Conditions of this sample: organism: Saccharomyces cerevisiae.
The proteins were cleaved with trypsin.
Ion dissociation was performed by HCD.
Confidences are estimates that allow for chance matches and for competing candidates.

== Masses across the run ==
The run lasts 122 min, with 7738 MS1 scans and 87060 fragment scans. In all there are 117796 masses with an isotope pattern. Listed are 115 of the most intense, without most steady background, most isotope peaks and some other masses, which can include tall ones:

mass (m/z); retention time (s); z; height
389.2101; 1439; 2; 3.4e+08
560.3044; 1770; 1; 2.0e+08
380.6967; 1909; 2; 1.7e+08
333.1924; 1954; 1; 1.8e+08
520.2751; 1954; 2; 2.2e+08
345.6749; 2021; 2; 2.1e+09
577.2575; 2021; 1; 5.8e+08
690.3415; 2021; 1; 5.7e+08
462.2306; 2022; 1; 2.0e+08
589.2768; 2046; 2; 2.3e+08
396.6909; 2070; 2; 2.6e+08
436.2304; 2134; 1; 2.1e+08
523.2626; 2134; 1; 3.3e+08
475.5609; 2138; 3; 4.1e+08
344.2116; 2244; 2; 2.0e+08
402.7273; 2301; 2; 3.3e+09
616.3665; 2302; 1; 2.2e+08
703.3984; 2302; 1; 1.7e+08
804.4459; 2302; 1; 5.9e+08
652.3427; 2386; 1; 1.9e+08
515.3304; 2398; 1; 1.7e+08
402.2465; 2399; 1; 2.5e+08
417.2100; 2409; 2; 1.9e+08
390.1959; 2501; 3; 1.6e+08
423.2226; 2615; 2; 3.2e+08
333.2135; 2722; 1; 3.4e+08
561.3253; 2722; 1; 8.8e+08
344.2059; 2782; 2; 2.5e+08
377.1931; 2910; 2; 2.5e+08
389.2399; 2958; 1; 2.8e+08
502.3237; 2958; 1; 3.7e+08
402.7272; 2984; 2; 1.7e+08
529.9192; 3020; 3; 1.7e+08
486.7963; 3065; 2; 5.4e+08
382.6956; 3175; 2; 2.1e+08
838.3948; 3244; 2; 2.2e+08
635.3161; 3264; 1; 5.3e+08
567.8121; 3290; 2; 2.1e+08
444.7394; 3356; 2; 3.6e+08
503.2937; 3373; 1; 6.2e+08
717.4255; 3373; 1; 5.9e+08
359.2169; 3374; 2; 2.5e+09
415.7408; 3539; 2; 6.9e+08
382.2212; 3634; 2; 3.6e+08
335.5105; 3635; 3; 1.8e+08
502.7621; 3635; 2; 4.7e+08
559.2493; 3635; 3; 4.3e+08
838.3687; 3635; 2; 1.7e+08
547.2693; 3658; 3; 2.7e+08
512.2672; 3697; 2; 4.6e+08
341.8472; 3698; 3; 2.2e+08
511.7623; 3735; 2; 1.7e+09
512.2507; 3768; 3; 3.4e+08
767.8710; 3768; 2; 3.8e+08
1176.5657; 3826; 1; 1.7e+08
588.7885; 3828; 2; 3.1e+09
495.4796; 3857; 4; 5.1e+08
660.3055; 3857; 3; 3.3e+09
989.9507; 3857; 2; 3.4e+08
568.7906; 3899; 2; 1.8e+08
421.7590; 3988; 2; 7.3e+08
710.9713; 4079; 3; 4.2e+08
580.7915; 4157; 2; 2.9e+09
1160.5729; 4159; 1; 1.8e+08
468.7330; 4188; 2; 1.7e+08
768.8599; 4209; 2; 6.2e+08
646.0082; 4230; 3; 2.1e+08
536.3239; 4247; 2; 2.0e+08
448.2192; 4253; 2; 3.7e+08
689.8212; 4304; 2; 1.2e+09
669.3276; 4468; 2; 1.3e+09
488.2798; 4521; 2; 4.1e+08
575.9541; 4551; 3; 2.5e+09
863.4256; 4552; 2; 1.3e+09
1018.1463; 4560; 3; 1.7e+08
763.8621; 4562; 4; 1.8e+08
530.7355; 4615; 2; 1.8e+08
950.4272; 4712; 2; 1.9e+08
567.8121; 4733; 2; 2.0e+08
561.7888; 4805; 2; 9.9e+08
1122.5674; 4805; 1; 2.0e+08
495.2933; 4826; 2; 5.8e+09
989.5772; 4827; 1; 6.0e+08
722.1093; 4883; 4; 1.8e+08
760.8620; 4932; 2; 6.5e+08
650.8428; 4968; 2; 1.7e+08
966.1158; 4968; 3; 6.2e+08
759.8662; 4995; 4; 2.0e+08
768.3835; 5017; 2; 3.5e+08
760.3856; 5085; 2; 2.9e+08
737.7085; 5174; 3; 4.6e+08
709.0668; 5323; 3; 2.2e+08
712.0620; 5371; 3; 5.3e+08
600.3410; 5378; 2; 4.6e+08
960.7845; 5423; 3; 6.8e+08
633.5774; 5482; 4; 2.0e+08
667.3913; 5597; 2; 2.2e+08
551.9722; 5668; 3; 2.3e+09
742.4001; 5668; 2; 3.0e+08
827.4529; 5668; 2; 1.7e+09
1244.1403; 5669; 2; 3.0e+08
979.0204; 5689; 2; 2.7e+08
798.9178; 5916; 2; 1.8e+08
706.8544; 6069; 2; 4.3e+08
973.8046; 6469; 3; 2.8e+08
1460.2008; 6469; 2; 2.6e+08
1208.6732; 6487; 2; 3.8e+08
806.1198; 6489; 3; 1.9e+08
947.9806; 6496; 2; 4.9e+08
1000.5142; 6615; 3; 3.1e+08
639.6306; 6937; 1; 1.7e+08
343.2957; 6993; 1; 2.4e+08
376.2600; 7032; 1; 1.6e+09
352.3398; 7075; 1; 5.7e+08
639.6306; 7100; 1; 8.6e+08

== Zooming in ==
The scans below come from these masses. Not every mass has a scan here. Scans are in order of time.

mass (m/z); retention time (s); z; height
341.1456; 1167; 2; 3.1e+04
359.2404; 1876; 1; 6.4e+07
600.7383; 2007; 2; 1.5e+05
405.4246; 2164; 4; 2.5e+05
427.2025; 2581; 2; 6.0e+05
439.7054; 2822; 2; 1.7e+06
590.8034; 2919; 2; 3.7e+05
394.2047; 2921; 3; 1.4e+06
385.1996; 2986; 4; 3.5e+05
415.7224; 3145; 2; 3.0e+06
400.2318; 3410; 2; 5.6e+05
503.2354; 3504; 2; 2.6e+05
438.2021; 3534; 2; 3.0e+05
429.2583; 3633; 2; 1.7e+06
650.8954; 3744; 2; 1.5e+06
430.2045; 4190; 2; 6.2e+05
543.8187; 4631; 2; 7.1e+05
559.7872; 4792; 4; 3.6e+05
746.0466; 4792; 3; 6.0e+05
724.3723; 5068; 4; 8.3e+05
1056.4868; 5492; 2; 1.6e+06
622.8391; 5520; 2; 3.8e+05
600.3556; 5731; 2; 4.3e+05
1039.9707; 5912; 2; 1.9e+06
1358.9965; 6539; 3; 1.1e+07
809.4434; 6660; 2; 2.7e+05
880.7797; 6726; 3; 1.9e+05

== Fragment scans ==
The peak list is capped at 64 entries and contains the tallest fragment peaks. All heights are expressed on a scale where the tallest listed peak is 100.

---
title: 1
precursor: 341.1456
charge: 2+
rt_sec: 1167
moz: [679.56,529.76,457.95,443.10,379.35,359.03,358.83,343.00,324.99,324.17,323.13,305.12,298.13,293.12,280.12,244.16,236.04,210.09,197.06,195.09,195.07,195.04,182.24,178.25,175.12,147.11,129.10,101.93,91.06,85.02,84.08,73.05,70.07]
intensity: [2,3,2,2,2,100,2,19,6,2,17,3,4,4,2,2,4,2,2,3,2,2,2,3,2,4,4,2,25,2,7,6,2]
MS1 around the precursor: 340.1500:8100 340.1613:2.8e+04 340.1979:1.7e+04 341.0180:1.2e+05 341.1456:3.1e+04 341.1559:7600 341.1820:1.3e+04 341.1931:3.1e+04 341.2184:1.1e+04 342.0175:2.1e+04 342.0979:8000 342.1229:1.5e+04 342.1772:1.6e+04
Assignments: -
Plausible peptides: no reliable match

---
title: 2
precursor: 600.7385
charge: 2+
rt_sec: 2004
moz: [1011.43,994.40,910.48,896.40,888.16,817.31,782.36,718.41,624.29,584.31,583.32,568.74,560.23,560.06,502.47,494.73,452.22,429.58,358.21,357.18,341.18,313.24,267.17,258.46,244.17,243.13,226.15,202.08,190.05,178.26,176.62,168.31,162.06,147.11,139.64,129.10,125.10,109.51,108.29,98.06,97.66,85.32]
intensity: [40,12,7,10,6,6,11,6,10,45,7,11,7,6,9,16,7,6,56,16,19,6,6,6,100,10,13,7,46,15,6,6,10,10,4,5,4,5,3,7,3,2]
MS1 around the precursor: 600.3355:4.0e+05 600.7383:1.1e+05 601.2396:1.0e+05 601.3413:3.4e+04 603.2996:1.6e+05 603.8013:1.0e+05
Assignments: 147.11 y1 +K; 624.29 y6; 782.36 y8 +GT; 896.40 y9 +N; 1011.43 y10 +D; 190.05 b1 +[+42.0106]-M[+15.9949]; 129.10 y1-18; 994.40 y10-17; 162.06 a1
Plausible peptides:
1. [+42.0106]-M[+15.9949]DNGTDSSTSK: very high, 99%

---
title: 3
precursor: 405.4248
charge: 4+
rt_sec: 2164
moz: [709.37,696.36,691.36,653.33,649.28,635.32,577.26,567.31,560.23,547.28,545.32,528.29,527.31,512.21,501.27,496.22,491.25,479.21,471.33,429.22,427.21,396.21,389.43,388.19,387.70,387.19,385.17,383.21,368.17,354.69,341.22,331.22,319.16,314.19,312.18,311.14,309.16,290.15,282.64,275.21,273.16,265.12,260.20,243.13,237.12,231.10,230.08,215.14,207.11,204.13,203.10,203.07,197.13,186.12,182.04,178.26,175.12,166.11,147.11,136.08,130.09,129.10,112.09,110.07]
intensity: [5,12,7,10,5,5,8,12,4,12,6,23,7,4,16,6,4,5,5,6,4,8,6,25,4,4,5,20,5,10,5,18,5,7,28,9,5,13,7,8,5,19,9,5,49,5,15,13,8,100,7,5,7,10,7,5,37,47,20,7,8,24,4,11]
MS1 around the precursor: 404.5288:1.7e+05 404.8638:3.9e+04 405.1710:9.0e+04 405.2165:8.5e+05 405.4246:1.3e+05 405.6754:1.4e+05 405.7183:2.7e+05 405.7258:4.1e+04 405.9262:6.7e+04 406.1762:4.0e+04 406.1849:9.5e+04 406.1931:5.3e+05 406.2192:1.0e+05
Assignments: 175.12 y1 +R; 312.18 y2 +H; 427.21 y3 +D; 282.64 y4^2 +H; 265.12 y6^3 +ND; 231.10 b3^2 +[+42.0106]-M[+15.9949]DR; 512.21 b4-64; 649.28 b5-64; 389.43 parent-64^4; 110.07 H immonium; 112.09 R-17 immonium
Plausible peptides:
1. [+42.0106]-M[+15.9949]DRDHINDHDHR: high, 90%

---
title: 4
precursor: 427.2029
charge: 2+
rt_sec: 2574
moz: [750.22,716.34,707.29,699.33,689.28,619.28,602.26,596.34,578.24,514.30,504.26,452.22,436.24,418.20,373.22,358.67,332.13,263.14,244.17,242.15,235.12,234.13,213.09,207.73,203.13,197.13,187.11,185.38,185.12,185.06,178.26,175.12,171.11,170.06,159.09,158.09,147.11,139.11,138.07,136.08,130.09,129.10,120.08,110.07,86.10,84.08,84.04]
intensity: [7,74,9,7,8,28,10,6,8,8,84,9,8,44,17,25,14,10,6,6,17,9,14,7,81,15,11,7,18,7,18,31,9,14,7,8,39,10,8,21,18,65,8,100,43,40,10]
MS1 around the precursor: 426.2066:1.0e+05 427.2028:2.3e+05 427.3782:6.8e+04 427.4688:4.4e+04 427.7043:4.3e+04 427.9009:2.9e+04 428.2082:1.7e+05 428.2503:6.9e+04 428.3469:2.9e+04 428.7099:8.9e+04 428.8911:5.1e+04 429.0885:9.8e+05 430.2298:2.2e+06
Assignments: 175.12 y1 +R; 373.22 y3 +PT; 504.26 y4 +M; 619.28 y5 +D; 716.34 y6 +P; 358.67 y6^2; 235.12 b2 +HP; 578.24 b5 +DMP; 158.09 y1-17; 602.26 y5-17; 332.13 b3-18; 418.20 parent-18^2; 213.09 int(PD); 110.07 H immonium
Plausible peptides:
1. HPDMPTR: very high, 99%

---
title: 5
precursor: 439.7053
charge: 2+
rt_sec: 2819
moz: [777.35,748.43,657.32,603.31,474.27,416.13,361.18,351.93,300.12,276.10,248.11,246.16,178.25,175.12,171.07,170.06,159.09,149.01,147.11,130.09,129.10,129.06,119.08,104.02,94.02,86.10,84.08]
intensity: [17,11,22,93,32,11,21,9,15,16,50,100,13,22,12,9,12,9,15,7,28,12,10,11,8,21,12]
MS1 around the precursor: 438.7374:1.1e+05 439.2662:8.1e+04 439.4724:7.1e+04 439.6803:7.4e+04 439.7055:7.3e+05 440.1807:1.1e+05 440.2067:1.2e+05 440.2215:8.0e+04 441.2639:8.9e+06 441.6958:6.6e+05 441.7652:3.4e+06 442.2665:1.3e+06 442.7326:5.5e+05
Assignments: 175.12 y1 +R; 246.16 y2 +A; 361.18 y3 +D; 474.27 y4 +I; 603.31 y5 +E; 777.35 y6 +C[+71.0371]; 276.10 b2 +TC[+71.0371]; 248.11 a2; 86.10 L/I immonium
Plausible peptides:
1. TC[+71.0371]EIDAR: high, 90%

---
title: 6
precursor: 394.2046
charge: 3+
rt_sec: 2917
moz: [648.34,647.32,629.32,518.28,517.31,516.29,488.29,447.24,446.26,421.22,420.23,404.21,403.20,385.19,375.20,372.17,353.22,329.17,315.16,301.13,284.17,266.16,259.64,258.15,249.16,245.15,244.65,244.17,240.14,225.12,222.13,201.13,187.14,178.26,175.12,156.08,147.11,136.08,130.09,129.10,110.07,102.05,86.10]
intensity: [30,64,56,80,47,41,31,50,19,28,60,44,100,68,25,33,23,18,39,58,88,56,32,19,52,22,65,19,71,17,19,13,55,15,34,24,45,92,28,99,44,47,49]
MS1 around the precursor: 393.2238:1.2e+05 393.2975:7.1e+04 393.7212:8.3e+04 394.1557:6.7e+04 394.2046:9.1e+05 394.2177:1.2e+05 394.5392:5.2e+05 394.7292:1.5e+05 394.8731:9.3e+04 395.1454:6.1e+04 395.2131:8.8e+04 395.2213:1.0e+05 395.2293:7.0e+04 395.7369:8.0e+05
Assignments: 147.11 y1 +K; 284.17 y2 +H; 447.24 y3 +Y; 518.28 y4 +A; 259.64 y4^2; 647.32 y5 +E; 258.15 b2 +EK; 421.22 b3 +Y; 129.10 y1-18; 130.09 y1-17; 266.16 y2-18; 315.16 y5-18^2; 240.14 b2-18; 403.20 b3-18; 516.29 b4-18; 102.05 a1; 301.13 int(YH); 372.17 int(AYH); 86.10 L/I immonium; 110.07 H immonium; 136.08 Y immonium
Plausible peptides:
1. EKYIEAYHK: very high, 99%

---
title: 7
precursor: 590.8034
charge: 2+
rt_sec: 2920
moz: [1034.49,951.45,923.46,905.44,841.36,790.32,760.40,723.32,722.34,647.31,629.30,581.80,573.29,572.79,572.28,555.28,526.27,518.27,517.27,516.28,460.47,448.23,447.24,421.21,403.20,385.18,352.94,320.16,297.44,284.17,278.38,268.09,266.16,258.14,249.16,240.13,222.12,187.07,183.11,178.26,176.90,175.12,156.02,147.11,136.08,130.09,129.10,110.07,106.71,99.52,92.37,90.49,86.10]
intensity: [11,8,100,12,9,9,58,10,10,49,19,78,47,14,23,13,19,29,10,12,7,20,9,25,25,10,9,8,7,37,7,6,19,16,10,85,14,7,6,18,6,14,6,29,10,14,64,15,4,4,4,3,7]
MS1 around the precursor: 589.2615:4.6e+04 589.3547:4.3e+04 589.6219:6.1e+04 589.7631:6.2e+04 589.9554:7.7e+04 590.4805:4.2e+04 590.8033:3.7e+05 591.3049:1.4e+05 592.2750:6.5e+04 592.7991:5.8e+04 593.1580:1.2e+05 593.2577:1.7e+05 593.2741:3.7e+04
Same neutral mass as scan 6, in a different charge state and at about the same time. Shared peaks include scan 6's b2, b3, y1, y2, y3, y4 and y5.
Assignments: 147.11 y1 +K; 284.17 y2 +H; 447.24 y3 +Y; 518.27 y4 +A; 647.31 y5 +E; 760.40 y6 +I; 923.46 y7 +Y; 526.27 y8^2 +K; 258.14 b2 +EK; 421.21 b3 +Y; 1034.49 b8; 129.10 y1-18; 130.09 y1-17; 266.16 y2-18; 629.30 y5-18; 905.44 y7-18; 240.13 b2-18; 403.20 b3-18; 516.28 b4-18; 517.27 b4-17; 581.80 parent-18^2; 86.10 L/I immonium; 110.07 H immonium; 136.08 Y immonium
Plausible peptides:
1. EKYIEAYHK: very high, 99%

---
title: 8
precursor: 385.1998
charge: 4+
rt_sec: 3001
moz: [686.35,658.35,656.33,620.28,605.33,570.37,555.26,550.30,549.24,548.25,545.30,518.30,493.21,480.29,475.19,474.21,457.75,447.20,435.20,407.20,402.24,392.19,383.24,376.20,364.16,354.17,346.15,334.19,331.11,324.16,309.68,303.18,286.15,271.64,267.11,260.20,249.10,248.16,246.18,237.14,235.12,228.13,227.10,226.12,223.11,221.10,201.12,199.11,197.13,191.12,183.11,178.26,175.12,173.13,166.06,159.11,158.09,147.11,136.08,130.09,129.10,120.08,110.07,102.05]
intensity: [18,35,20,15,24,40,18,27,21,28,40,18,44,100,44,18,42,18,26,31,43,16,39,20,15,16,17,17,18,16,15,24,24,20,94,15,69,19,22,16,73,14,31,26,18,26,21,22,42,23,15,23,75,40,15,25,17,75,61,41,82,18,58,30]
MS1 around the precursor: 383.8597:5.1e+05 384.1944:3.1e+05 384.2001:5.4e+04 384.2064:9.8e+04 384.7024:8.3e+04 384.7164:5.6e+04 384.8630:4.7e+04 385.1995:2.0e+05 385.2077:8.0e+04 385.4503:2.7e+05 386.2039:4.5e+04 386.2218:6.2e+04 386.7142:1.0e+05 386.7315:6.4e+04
Assignments: 147.11 y1 +K; 246.18 y2 +V; 383.24 y3 +H; 480.29 y4 +P; 267.11 b2 +EH; 364.16 b3 +P; 493.21 b4 +E; 129.10 y1-18; 130.09 y1-17; 457.75 y8-18^2; 249.10 b2-18; 346.15 b3-18; 475.19 b4-18; 102.05 a1; 324.16 int(SVH); 334.19 int(VHP); 110.07 H immonium
Plausible peptides:
1. EHPEIESVHPHVK: very high, 99%

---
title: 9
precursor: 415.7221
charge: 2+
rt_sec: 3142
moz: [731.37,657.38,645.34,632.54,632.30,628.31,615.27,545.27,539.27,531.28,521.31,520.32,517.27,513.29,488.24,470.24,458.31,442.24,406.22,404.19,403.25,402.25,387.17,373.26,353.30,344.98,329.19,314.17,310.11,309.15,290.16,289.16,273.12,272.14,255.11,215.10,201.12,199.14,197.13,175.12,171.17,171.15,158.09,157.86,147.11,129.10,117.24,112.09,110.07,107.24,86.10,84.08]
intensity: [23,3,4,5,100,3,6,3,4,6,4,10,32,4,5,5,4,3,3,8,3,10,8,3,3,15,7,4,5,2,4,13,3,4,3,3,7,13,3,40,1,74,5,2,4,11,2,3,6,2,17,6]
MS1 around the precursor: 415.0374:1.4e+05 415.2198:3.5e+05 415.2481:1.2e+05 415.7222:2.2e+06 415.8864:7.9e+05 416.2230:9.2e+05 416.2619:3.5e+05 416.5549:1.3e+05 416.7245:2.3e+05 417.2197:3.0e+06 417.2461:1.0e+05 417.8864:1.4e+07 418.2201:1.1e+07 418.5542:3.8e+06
Assignments: 175.12 y1 +R; 404.19 y3 +ND; 517.27 y4 +I; 632.30 y5 +D; 731.37 y6 +V; 199.14 b2 +VV; 314.17 b3 +D; 158.09 y1-17; 272.14 y2-18; 273.12 y2-17; 615.27 y5-17; 171.15 a2; 215.10 int(VD); 86.10 L/I immonium; 112.09 R-17 immonium
Plausible peptides:
1. VVDINDR: moderate, 80%

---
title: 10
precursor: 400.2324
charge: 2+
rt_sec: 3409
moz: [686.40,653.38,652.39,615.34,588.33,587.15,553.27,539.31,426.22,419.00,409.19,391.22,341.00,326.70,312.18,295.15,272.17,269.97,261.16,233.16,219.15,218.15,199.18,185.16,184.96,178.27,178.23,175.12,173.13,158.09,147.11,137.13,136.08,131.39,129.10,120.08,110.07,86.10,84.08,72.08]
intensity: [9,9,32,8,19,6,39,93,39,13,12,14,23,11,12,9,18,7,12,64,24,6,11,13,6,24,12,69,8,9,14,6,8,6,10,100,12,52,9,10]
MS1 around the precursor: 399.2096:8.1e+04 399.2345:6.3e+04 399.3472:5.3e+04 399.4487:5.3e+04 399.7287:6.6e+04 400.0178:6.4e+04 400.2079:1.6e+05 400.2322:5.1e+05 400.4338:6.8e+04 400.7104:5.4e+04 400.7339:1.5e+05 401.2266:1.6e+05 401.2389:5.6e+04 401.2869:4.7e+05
Assignments: -
Plausible peptides: unassigned

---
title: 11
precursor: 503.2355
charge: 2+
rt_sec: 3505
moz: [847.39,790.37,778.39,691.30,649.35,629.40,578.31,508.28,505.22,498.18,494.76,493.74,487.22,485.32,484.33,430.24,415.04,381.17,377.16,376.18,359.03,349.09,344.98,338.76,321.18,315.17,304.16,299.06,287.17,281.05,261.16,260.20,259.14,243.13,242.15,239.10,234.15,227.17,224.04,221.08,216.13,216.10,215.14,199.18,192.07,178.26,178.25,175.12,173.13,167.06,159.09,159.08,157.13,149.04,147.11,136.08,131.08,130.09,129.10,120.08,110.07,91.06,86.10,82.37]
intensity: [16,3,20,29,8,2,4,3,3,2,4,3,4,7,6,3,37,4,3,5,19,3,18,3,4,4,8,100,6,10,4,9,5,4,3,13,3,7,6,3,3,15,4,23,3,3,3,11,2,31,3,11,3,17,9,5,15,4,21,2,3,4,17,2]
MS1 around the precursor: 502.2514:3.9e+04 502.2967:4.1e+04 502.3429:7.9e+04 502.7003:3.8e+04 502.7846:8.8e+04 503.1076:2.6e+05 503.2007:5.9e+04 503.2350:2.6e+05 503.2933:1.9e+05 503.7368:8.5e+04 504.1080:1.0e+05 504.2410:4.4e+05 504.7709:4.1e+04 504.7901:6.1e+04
Assignments: 147.11 y1 +K; 261.16 y2 +N; 376.18 y3 +N[+0.9840]; 505.22 y4 +E; 691.30 y5 +W; 790.37 y6 +V; 847.39 y7 +G; 159.08 b2 +SA; 216.10 b3 +G; 315.17 b4 +V; 129.10 y1-18; 130.09 y1-17; 487.22 y4-18; 131.08 a2; 287.17 a4; 159.09 W immonium
Plausible peptides:
1. SAGVWEN[+0.9840]NK: high, 85%
2. SAGVWENN[+0.9840]K: very low, 15%

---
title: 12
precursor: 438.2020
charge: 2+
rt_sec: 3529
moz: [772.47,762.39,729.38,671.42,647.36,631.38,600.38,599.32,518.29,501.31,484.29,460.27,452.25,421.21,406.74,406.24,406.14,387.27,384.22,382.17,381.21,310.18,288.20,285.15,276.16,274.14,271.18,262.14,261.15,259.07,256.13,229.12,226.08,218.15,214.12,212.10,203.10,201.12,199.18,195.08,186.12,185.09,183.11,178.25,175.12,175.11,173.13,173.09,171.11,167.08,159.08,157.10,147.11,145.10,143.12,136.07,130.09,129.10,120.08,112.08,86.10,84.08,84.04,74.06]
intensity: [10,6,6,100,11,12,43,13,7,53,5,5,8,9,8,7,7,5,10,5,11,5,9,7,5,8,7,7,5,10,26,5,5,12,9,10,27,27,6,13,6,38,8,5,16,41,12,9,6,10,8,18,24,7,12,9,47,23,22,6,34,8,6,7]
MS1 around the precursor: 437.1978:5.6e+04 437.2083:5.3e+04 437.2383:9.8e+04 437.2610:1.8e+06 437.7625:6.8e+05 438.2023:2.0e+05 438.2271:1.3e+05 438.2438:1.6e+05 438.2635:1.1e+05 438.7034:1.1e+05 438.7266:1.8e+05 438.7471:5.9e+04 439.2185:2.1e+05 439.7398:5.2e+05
Assignments: 147.11 y1 +K; 218.15 y2 +A; 381.21 y3 +Y; 452.25 y4 +A; 599.32 y5 +F; 129.10 y1-18; 130.09 y1-17; 201.12 y2-17; 259.07 b2-18; 406.14 b3-18; 382.17 int(FAY); 84.04 E-18 immonium; 84.08 K-17 immonium; 120.08 F immonium; 136.07 Y immonium
Plausible peptides:
1. EM[+15.9949]FAYAK: very high, 99%

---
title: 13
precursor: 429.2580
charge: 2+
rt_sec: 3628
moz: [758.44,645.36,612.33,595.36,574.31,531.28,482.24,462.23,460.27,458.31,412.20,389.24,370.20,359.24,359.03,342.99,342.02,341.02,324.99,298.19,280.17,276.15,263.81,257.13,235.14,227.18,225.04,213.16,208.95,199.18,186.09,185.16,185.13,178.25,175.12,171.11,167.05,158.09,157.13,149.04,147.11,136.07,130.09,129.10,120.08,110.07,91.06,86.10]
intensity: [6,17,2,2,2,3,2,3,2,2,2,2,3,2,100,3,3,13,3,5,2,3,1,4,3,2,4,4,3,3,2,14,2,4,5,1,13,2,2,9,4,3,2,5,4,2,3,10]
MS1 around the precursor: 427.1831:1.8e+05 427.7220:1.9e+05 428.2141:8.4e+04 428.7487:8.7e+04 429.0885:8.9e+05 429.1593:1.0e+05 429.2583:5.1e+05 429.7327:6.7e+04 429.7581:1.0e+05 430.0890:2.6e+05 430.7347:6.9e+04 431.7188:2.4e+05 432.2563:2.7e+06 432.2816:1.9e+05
Assignments: 147.11 y1 +K; 276.15 y2 +E; 389.24 y3 +L; 460.27 y4 +A; 574.31 y5 +N; 645.36 y6 +A; 758.44 y7 +L; 213.16 b2 +VL; 129.10 y1-18; 130.09 y1-17; 185.16 a2; 370.20 int(LANA); 86.10 L/I immonium
Plausible peptides:
1. VLANALEK: very high, 99%

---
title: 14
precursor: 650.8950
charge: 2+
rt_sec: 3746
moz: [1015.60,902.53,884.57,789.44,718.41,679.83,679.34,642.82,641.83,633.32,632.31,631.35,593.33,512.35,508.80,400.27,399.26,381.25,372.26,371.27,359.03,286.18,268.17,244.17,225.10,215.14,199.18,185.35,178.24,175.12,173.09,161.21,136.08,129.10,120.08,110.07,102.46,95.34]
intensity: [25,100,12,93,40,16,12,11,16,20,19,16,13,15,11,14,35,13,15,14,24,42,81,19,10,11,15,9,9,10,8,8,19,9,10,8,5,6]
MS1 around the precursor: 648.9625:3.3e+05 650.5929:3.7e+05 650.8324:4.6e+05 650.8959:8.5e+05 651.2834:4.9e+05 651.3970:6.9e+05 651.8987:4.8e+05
Assignments: 244.17 y2 +PK; 372.26 y3 +K; 718.41 y7; 789.44 y8 +A; 902.53 y9 +L; 1015.60 y10 +I; 173.09 b2 +AT; 286.18 b3 +L; 399.26 b4 +I; 512.35 b5 +L; 129.10 y1-18; 268.17 b3-18; 381.25 b4-18; 215.14 int(TL)
Plausible peptides:
1. ATLILASSTAKPK: very high, 99%

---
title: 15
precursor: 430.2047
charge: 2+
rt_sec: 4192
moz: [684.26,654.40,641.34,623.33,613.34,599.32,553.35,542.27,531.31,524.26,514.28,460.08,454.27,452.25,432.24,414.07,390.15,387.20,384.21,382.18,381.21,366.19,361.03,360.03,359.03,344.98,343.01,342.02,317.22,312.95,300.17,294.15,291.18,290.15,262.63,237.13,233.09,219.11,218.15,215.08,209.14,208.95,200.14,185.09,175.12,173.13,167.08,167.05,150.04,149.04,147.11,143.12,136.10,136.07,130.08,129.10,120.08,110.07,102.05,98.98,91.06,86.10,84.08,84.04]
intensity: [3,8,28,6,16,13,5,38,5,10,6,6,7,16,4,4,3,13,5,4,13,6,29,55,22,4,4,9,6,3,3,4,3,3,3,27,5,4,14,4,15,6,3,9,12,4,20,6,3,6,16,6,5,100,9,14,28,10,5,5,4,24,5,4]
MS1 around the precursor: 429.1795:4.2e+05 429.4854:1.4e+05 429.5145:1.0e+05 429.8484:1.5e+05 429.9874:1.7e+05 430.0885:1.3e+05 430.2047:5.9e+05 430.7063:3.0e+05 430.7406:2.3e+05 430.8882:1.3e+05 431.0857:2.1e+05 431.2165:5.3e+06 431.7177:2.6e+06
Relative to scan 12, the neutral mass is about 15.99 Da lighter. The peaks in common include that scan's y1, y2, y3, y4 and y5.
Assignments: 147.11 y1 +K; 218.15 y2 +A; 381.21 y3 +Y; 452.25 y4 +A; 599.32 y5 +F; 129.10 y1-18; 130.08 y1-17; 200.14 y2-18; 390.15 b3-18; 102.05 a1; 233.09 a2; 382.18 int(FAY); 84.08 K-17 immonium; 120.08 F immonium; 136.07 Y immonium
Plausible peptides:
1. EMFAYAK: very high, 98%

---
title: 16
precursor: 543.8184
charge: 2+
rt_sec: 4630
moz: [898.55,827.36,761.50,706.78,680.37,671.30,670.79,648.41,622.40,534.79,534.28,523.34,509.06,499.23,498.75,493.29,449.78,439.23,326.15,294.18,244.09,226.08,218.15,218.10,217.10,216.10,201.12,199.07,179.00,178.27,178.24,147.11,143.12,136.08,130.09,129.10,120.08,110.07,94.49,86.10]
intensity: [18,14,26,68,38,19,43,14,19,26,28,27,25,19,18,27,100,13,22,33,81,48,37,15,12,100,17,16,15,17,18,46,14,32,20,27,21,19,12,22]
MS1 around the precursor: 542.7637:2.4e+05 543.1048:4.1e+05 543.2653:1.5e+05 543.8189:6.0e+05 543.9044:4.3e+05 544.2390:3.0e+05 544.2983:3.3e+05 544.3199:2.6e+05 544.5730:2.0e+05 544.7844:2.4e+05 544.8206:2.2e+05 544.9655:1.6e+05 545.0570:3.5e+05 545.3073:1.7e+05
Assignments: 147.11 y1 +K; 294.18 y2 +F; 648.41 y5 +QLI; 761.50 y6 +I; 898.55 y7 +H; 449.78 y7^2; 493.29 y8^2 +S; 326.15 b3 +TSH; 439.23 b4 +I; 680.37 b6 +QL; 129.10 y1-18; 130.09 y1-17; 86.10 L/I immonium; 110.07 H immonium; 120.08 F immonium
Plausible peptides:
1. TSHIQLIFK: very high, 99%

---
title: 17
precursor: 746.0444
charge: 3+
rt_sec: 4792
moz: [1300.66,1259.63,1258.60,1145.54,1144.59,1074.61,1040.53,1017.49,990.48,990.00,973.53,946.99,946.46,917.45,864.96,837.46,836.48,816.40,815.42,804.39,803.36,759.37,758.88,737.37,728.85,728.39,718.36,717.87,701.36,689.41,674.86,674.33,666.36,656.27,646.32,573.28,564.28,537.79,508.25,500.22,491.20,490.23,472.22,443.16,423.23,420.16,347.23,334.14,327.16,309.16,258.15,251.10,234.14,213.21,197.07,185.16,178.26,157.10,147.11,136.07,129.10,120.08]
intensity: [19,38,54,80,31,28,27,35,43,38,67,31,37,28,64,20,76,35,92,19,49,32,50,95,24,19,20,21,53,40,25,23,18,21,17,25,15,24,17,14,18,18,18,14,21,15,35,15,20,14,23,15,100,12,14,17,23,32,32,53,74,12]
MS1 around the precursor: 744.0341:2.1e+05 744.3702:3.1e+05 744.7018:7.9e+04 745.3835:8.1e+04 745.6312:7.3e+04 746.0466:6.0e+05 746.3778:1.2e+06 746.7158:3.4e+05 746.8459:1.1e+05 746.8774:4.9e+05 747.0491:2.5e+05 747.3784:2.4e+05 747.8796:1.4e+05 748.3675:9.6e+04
Assignments: 147.11 y1 +K; 423.23 y3 +FE; 917.45 y7; 1144.59 y9 +NI; 1300.66 y11 +GV; 701.36 y12^2 +T; 758.88 y13^2 +D; 815.42 y14^2 +I; 864.96 y15^2 +V; 946.46 y16^2 +Y; 990.00 y17^2 +S; 1040.53 y18^2 +T; 157.10 b2 +GV; 258.15 b3 +T; 508.25 b5 +SY; 564.28 y9-17^2; 327.16 b4-18; 490.23 b5-18; 129.10 a2; 120.08 F immonium; 136.07 Y immonium
Plausible peptides:
1. GVTSYVIDTGVNINHKDFEK: very high, 99%

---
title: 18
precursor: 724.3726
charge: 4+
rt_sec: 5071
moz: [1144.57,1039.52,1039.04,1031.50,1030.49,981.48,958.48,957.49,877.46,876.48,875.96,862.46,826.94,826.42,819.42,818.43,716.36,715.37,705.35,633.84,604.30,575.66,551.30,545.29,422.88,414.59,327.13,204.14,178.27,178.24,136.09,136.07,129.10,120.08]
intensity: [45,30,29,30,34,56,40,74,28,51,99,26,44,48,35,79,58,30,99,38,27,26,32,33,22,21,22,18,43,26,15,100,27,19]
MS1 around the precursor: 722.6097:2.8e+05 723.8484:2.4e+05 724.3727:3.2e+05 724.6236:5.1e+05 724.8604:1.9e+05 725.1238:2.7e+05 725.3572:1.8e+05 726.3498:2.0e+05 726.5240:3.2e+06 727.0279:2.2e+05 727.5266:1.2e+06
Assignments: 604.30 y5; 705.35 y6 +T; 818.43 y7 +L; 981.48 y8 +Y; 1144.57 y9 +Y; 633.84 b11^2; 826.42 b15^2; 551.30 b15^3; 875.96 b16^2 +V; 957.49 b17^2 +Y; 1039.04 b18^2 +Y; 1039.52 y18-17^2; 120.08 F immonium; 136.07 Y immonium
Plausible peptides:
1. KNFKPQGSIEHLQSGVYYLTNIDDK: high, 90%

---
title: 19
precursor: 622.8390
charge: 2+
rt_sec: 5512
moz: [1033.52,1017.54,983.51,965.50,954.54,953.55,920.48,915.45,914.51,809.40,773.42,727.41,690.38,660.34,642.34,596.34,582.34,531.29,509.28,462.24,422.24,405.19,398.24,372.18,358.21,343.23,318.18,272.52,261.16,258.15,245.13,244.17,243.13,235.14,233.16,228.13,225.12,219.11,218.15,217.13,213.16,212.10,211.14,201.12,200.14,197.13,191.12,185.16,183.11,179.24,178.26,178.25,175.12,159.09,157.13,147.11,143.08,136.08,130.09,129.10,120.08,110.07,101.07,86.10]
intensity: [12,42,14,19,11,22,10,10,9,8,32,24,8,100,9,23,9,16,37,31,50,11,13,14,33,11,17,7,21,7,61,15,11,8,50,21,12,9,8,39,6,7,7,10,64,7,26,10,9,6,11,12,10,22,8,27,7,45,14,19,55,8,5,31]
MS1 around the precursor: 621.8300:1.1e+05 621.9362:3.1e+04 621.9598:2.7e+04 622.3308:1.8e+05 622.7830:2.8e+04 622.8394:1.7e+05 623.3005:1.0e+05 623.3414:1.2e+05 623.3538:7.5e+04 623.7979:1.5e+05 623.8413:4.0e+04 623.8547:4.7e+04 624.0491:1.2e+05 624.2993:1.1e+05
Assignments: 147.11 y1 +K; 218.15 y2 +A; 462.24 y4 +PM[+15.9949]; 660.34 y6 +PT; 773.42 y7 +L; 920.48 y8 +F; 1017.54 y9 +P; 509.28 y9^2; 228.13 b2 +NL; 129.10 y1-18; 130.09 y1-17; 201.12 y2-17; 398.24 y4-64; 596.34 y6-64; 642.34 y6-18; 953.55 y9-64; 200.14 a2; 358.21 int(LPF); 86.10 L/I immonium; 120.08 F immonium
Plausible peptides:
1. NLPFLPTPM[+15.9949]AK: very high, 99%

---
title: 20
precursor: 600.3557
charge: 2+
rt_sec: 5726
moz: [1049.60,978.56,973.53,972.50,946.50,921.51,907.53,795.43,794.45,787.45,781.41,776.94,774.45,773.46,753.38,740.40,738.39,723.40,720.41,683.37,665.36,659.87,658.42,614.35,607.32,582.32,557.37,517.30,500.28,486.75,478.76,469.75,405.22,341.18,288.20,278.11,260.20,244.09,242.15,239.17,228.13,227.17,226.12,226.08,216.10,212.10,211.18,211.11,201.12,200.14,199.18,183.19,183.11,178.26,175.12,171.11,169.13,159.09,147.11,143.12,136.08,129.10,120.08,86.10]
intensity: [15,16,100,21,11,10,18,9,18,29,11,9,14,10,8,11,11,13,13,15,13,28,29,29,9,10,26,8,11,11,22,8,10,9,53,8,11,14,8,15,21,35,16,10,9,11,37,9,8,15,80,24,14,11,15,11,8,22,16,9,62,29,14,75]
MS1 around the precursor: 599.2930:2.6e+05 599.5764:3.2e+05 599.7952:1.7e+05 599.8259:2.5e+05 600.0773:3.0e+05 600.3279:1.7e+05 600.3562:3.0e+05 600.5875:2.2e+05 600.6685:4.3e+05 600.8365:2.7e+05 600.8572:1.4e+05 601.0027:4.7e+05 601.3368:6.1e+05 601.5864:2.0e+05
Assignments: 147.11 y1 +K; 557.37 y5; 658.42 y6 +T; 787.45 y7 +E; 973.53 y8 +W; 227.17 b2 +II; 129.10 y1-18; 478.76 y8-17^2; 199.18 a2; 86.10 L/I immonium; 159.09 W immonium
Plausible peptides:
1. IIWETPLISK: very high, 98%

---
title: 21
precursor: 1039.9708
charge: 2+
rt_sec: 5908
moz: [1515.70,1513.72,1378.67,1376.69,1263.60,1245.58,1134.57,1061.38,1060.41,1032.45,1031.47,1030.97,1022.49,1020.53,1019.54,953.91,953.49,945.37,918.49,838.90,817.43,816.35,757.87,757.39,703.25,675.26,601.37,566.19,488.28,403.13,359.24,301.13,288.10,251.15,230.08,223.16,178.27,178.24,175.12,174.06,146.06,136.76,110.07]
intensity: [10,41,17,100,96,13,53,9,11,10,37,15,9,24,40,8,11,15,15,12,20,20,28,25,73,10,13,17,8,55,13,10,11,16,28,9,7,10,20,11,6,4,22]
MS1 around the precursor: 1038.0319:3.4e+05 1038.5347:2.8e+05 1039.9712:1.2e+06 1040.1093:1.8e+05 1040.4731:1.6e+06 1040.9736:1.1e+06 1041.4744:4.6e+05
Assignments: 175.12 y1 +R; 359.24 y3 +AL; 488.28 y4 +E; 601.37 y5 +L; 817.43 y7 +SE; 918.49 y8 +T; 1019.54 y9 +T; 1134.57 y10 +D; 1263.60 y11 +E; 1376.69 y12 +L; 1513.72 y13 +H; 757.39 y13^2; 838.90 y14^2 +Y; 174.06 b1 +[+42.0106]-M; 288.10 b2 +N; 403.13 b3 +D; 566.19 b4 +Y; 703.25 b5 +H; 816.35 b6 +L; 945.37 b7 +E; 1060.41 b8 +D; 675.26 b11^2 +TTS; 1245.58 y11-18; 146.06 a1; 1030.97 parent-18^2; 1031.47 parent-17^2; 223.16 int(HL-28); 230.08 int(ND); 251.15 int(HL); 301.13 int(YH); 110.07 H immonium
Plausible peptides:
1. [+42.0106]-MNDYHLEDTTSELEALR: very high, 99%

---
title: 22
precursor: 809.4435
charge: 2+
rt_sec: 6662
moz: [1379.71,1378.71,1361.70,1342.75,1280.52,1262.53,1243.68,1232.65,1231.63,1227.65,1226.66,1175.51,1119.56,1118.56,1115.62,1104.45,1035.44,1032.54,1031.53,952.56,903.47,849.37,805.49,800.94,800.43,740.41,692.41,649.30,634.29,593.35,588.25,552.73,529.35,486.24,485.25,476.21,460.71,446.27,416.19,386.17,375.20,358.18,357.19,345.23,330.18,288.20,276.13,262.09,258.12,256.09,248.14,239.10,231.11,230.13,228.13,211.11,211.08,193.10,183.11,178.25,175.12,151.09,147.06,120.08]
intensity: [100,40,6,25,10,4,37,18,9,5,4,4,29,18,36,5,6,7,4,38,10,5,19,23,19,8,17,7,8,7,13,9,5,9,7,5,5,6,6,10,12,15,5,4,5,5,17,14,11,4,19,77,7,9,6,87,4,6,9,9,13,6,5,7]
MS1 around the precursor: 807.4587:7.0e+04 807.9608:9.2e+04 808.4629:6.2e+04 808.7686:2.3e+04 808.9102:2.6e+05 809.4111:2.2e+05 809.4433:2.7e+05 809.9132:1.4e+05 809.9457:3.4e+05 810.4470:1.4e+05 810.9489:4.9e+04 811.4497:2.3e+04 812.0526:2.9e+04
Assignments: 175.12 y1 +R; 288.20 y2 +L; 529.35 y4 +QI; 692.41 y5 +Y; 805.49 y6 +L; 952.56 y7 +F; 1115.62 y8 +Y; 1243.68 y9 +Q; 1342.75 y10 +V; 276.13 b2 +QF; 375.20 b3 +V; 1226.66 y9-17; 258.12 b2-18; 357.19 b3-18; 358.18 b3-17; 485.25 b4-18; 248.14 a2; 800.43 parent-18^2; 120.08 F immonium; 800.94 parent-18^2+i; 1227.65 y9-17+i
Plausible peptides:
1. QFVQYFLYQILR: very high, 99%

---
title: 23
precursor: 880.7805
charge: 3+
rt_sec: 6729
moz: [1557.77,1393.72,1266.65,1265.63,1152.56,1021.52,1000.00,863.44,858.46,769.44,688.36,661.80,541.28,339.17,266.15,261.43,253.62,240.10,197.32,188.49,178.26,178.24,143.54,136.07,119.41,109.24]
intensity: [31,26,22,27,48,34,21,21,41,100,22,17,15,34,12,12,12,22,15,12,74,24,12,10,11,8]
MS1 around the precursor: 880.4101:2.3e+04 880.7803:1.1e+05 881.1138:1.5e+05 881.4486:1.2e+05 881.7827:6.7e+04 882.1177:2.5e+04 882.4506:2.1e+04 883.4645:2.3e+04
Assignments: 541.28 y4; 688.36 y5 +F; 858.46 y7 +GL; 1021.52 y8 +Y; 1152.56 y9 +M; 1265.63 y10 +I; 1393.72 y11 +Q; 240.10 b2-17; 339.17 b3-17; 136.07 Y immonium
Plausible peptides:
1. QQVSSIGGDLVYQIMYGLFHTQR: high, 90%

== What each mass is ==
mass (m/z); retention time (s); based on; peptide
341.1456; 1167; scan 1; unknown
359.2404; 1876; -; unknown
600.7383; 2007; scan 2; [+42.0106]-M[+15.9949]DNGTDSSTSK
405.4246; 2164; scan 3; [+42.0106]-M[+15.9949]DRDHINDHDHR
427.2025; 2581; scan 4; HPDMPTR
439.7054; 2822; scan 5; TC[+71.0371]EIDAR
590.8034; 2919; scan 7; EKYIEAYHK
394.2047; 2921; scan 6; EKYIEAYHK
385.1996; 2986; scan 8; EHPEIESVHPHVK
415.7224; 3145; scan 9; VVDINDR (uncertain)
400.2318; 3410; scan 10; unknown
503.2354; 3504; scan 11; SAGVWEN[+0.9840]NK (site uncertain)
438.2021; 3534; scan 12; EM[+15.9949]FAYAK
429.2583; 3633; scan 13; VLANALEK
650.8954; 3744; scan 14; ATLILASSTAKPK
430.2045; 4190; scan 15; EMFAYAK
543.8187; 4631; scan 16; TSHIQLIFK
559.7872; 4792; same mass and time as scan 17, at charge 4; GVTSYVIDTGVNINHKDFEK
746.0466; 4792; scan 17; GVTSYVIDTGVNINHKDFEK
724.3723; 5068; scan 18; KNFKPQGSIEHLQSGVYYLTNIDDK
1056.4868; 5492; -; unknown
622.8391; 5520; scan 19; NLPFLPTPM[+15.9949]AK
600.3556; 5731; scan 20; IIWETPLISK
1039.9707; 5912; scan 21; [+42.0106]-MNDYHLEDTTSELEALR
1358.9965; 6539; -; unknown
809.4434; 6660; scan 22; QFVQYFLYQILR
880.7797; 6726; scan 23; QQVSSIGGDLVYQIMYGLFHTQR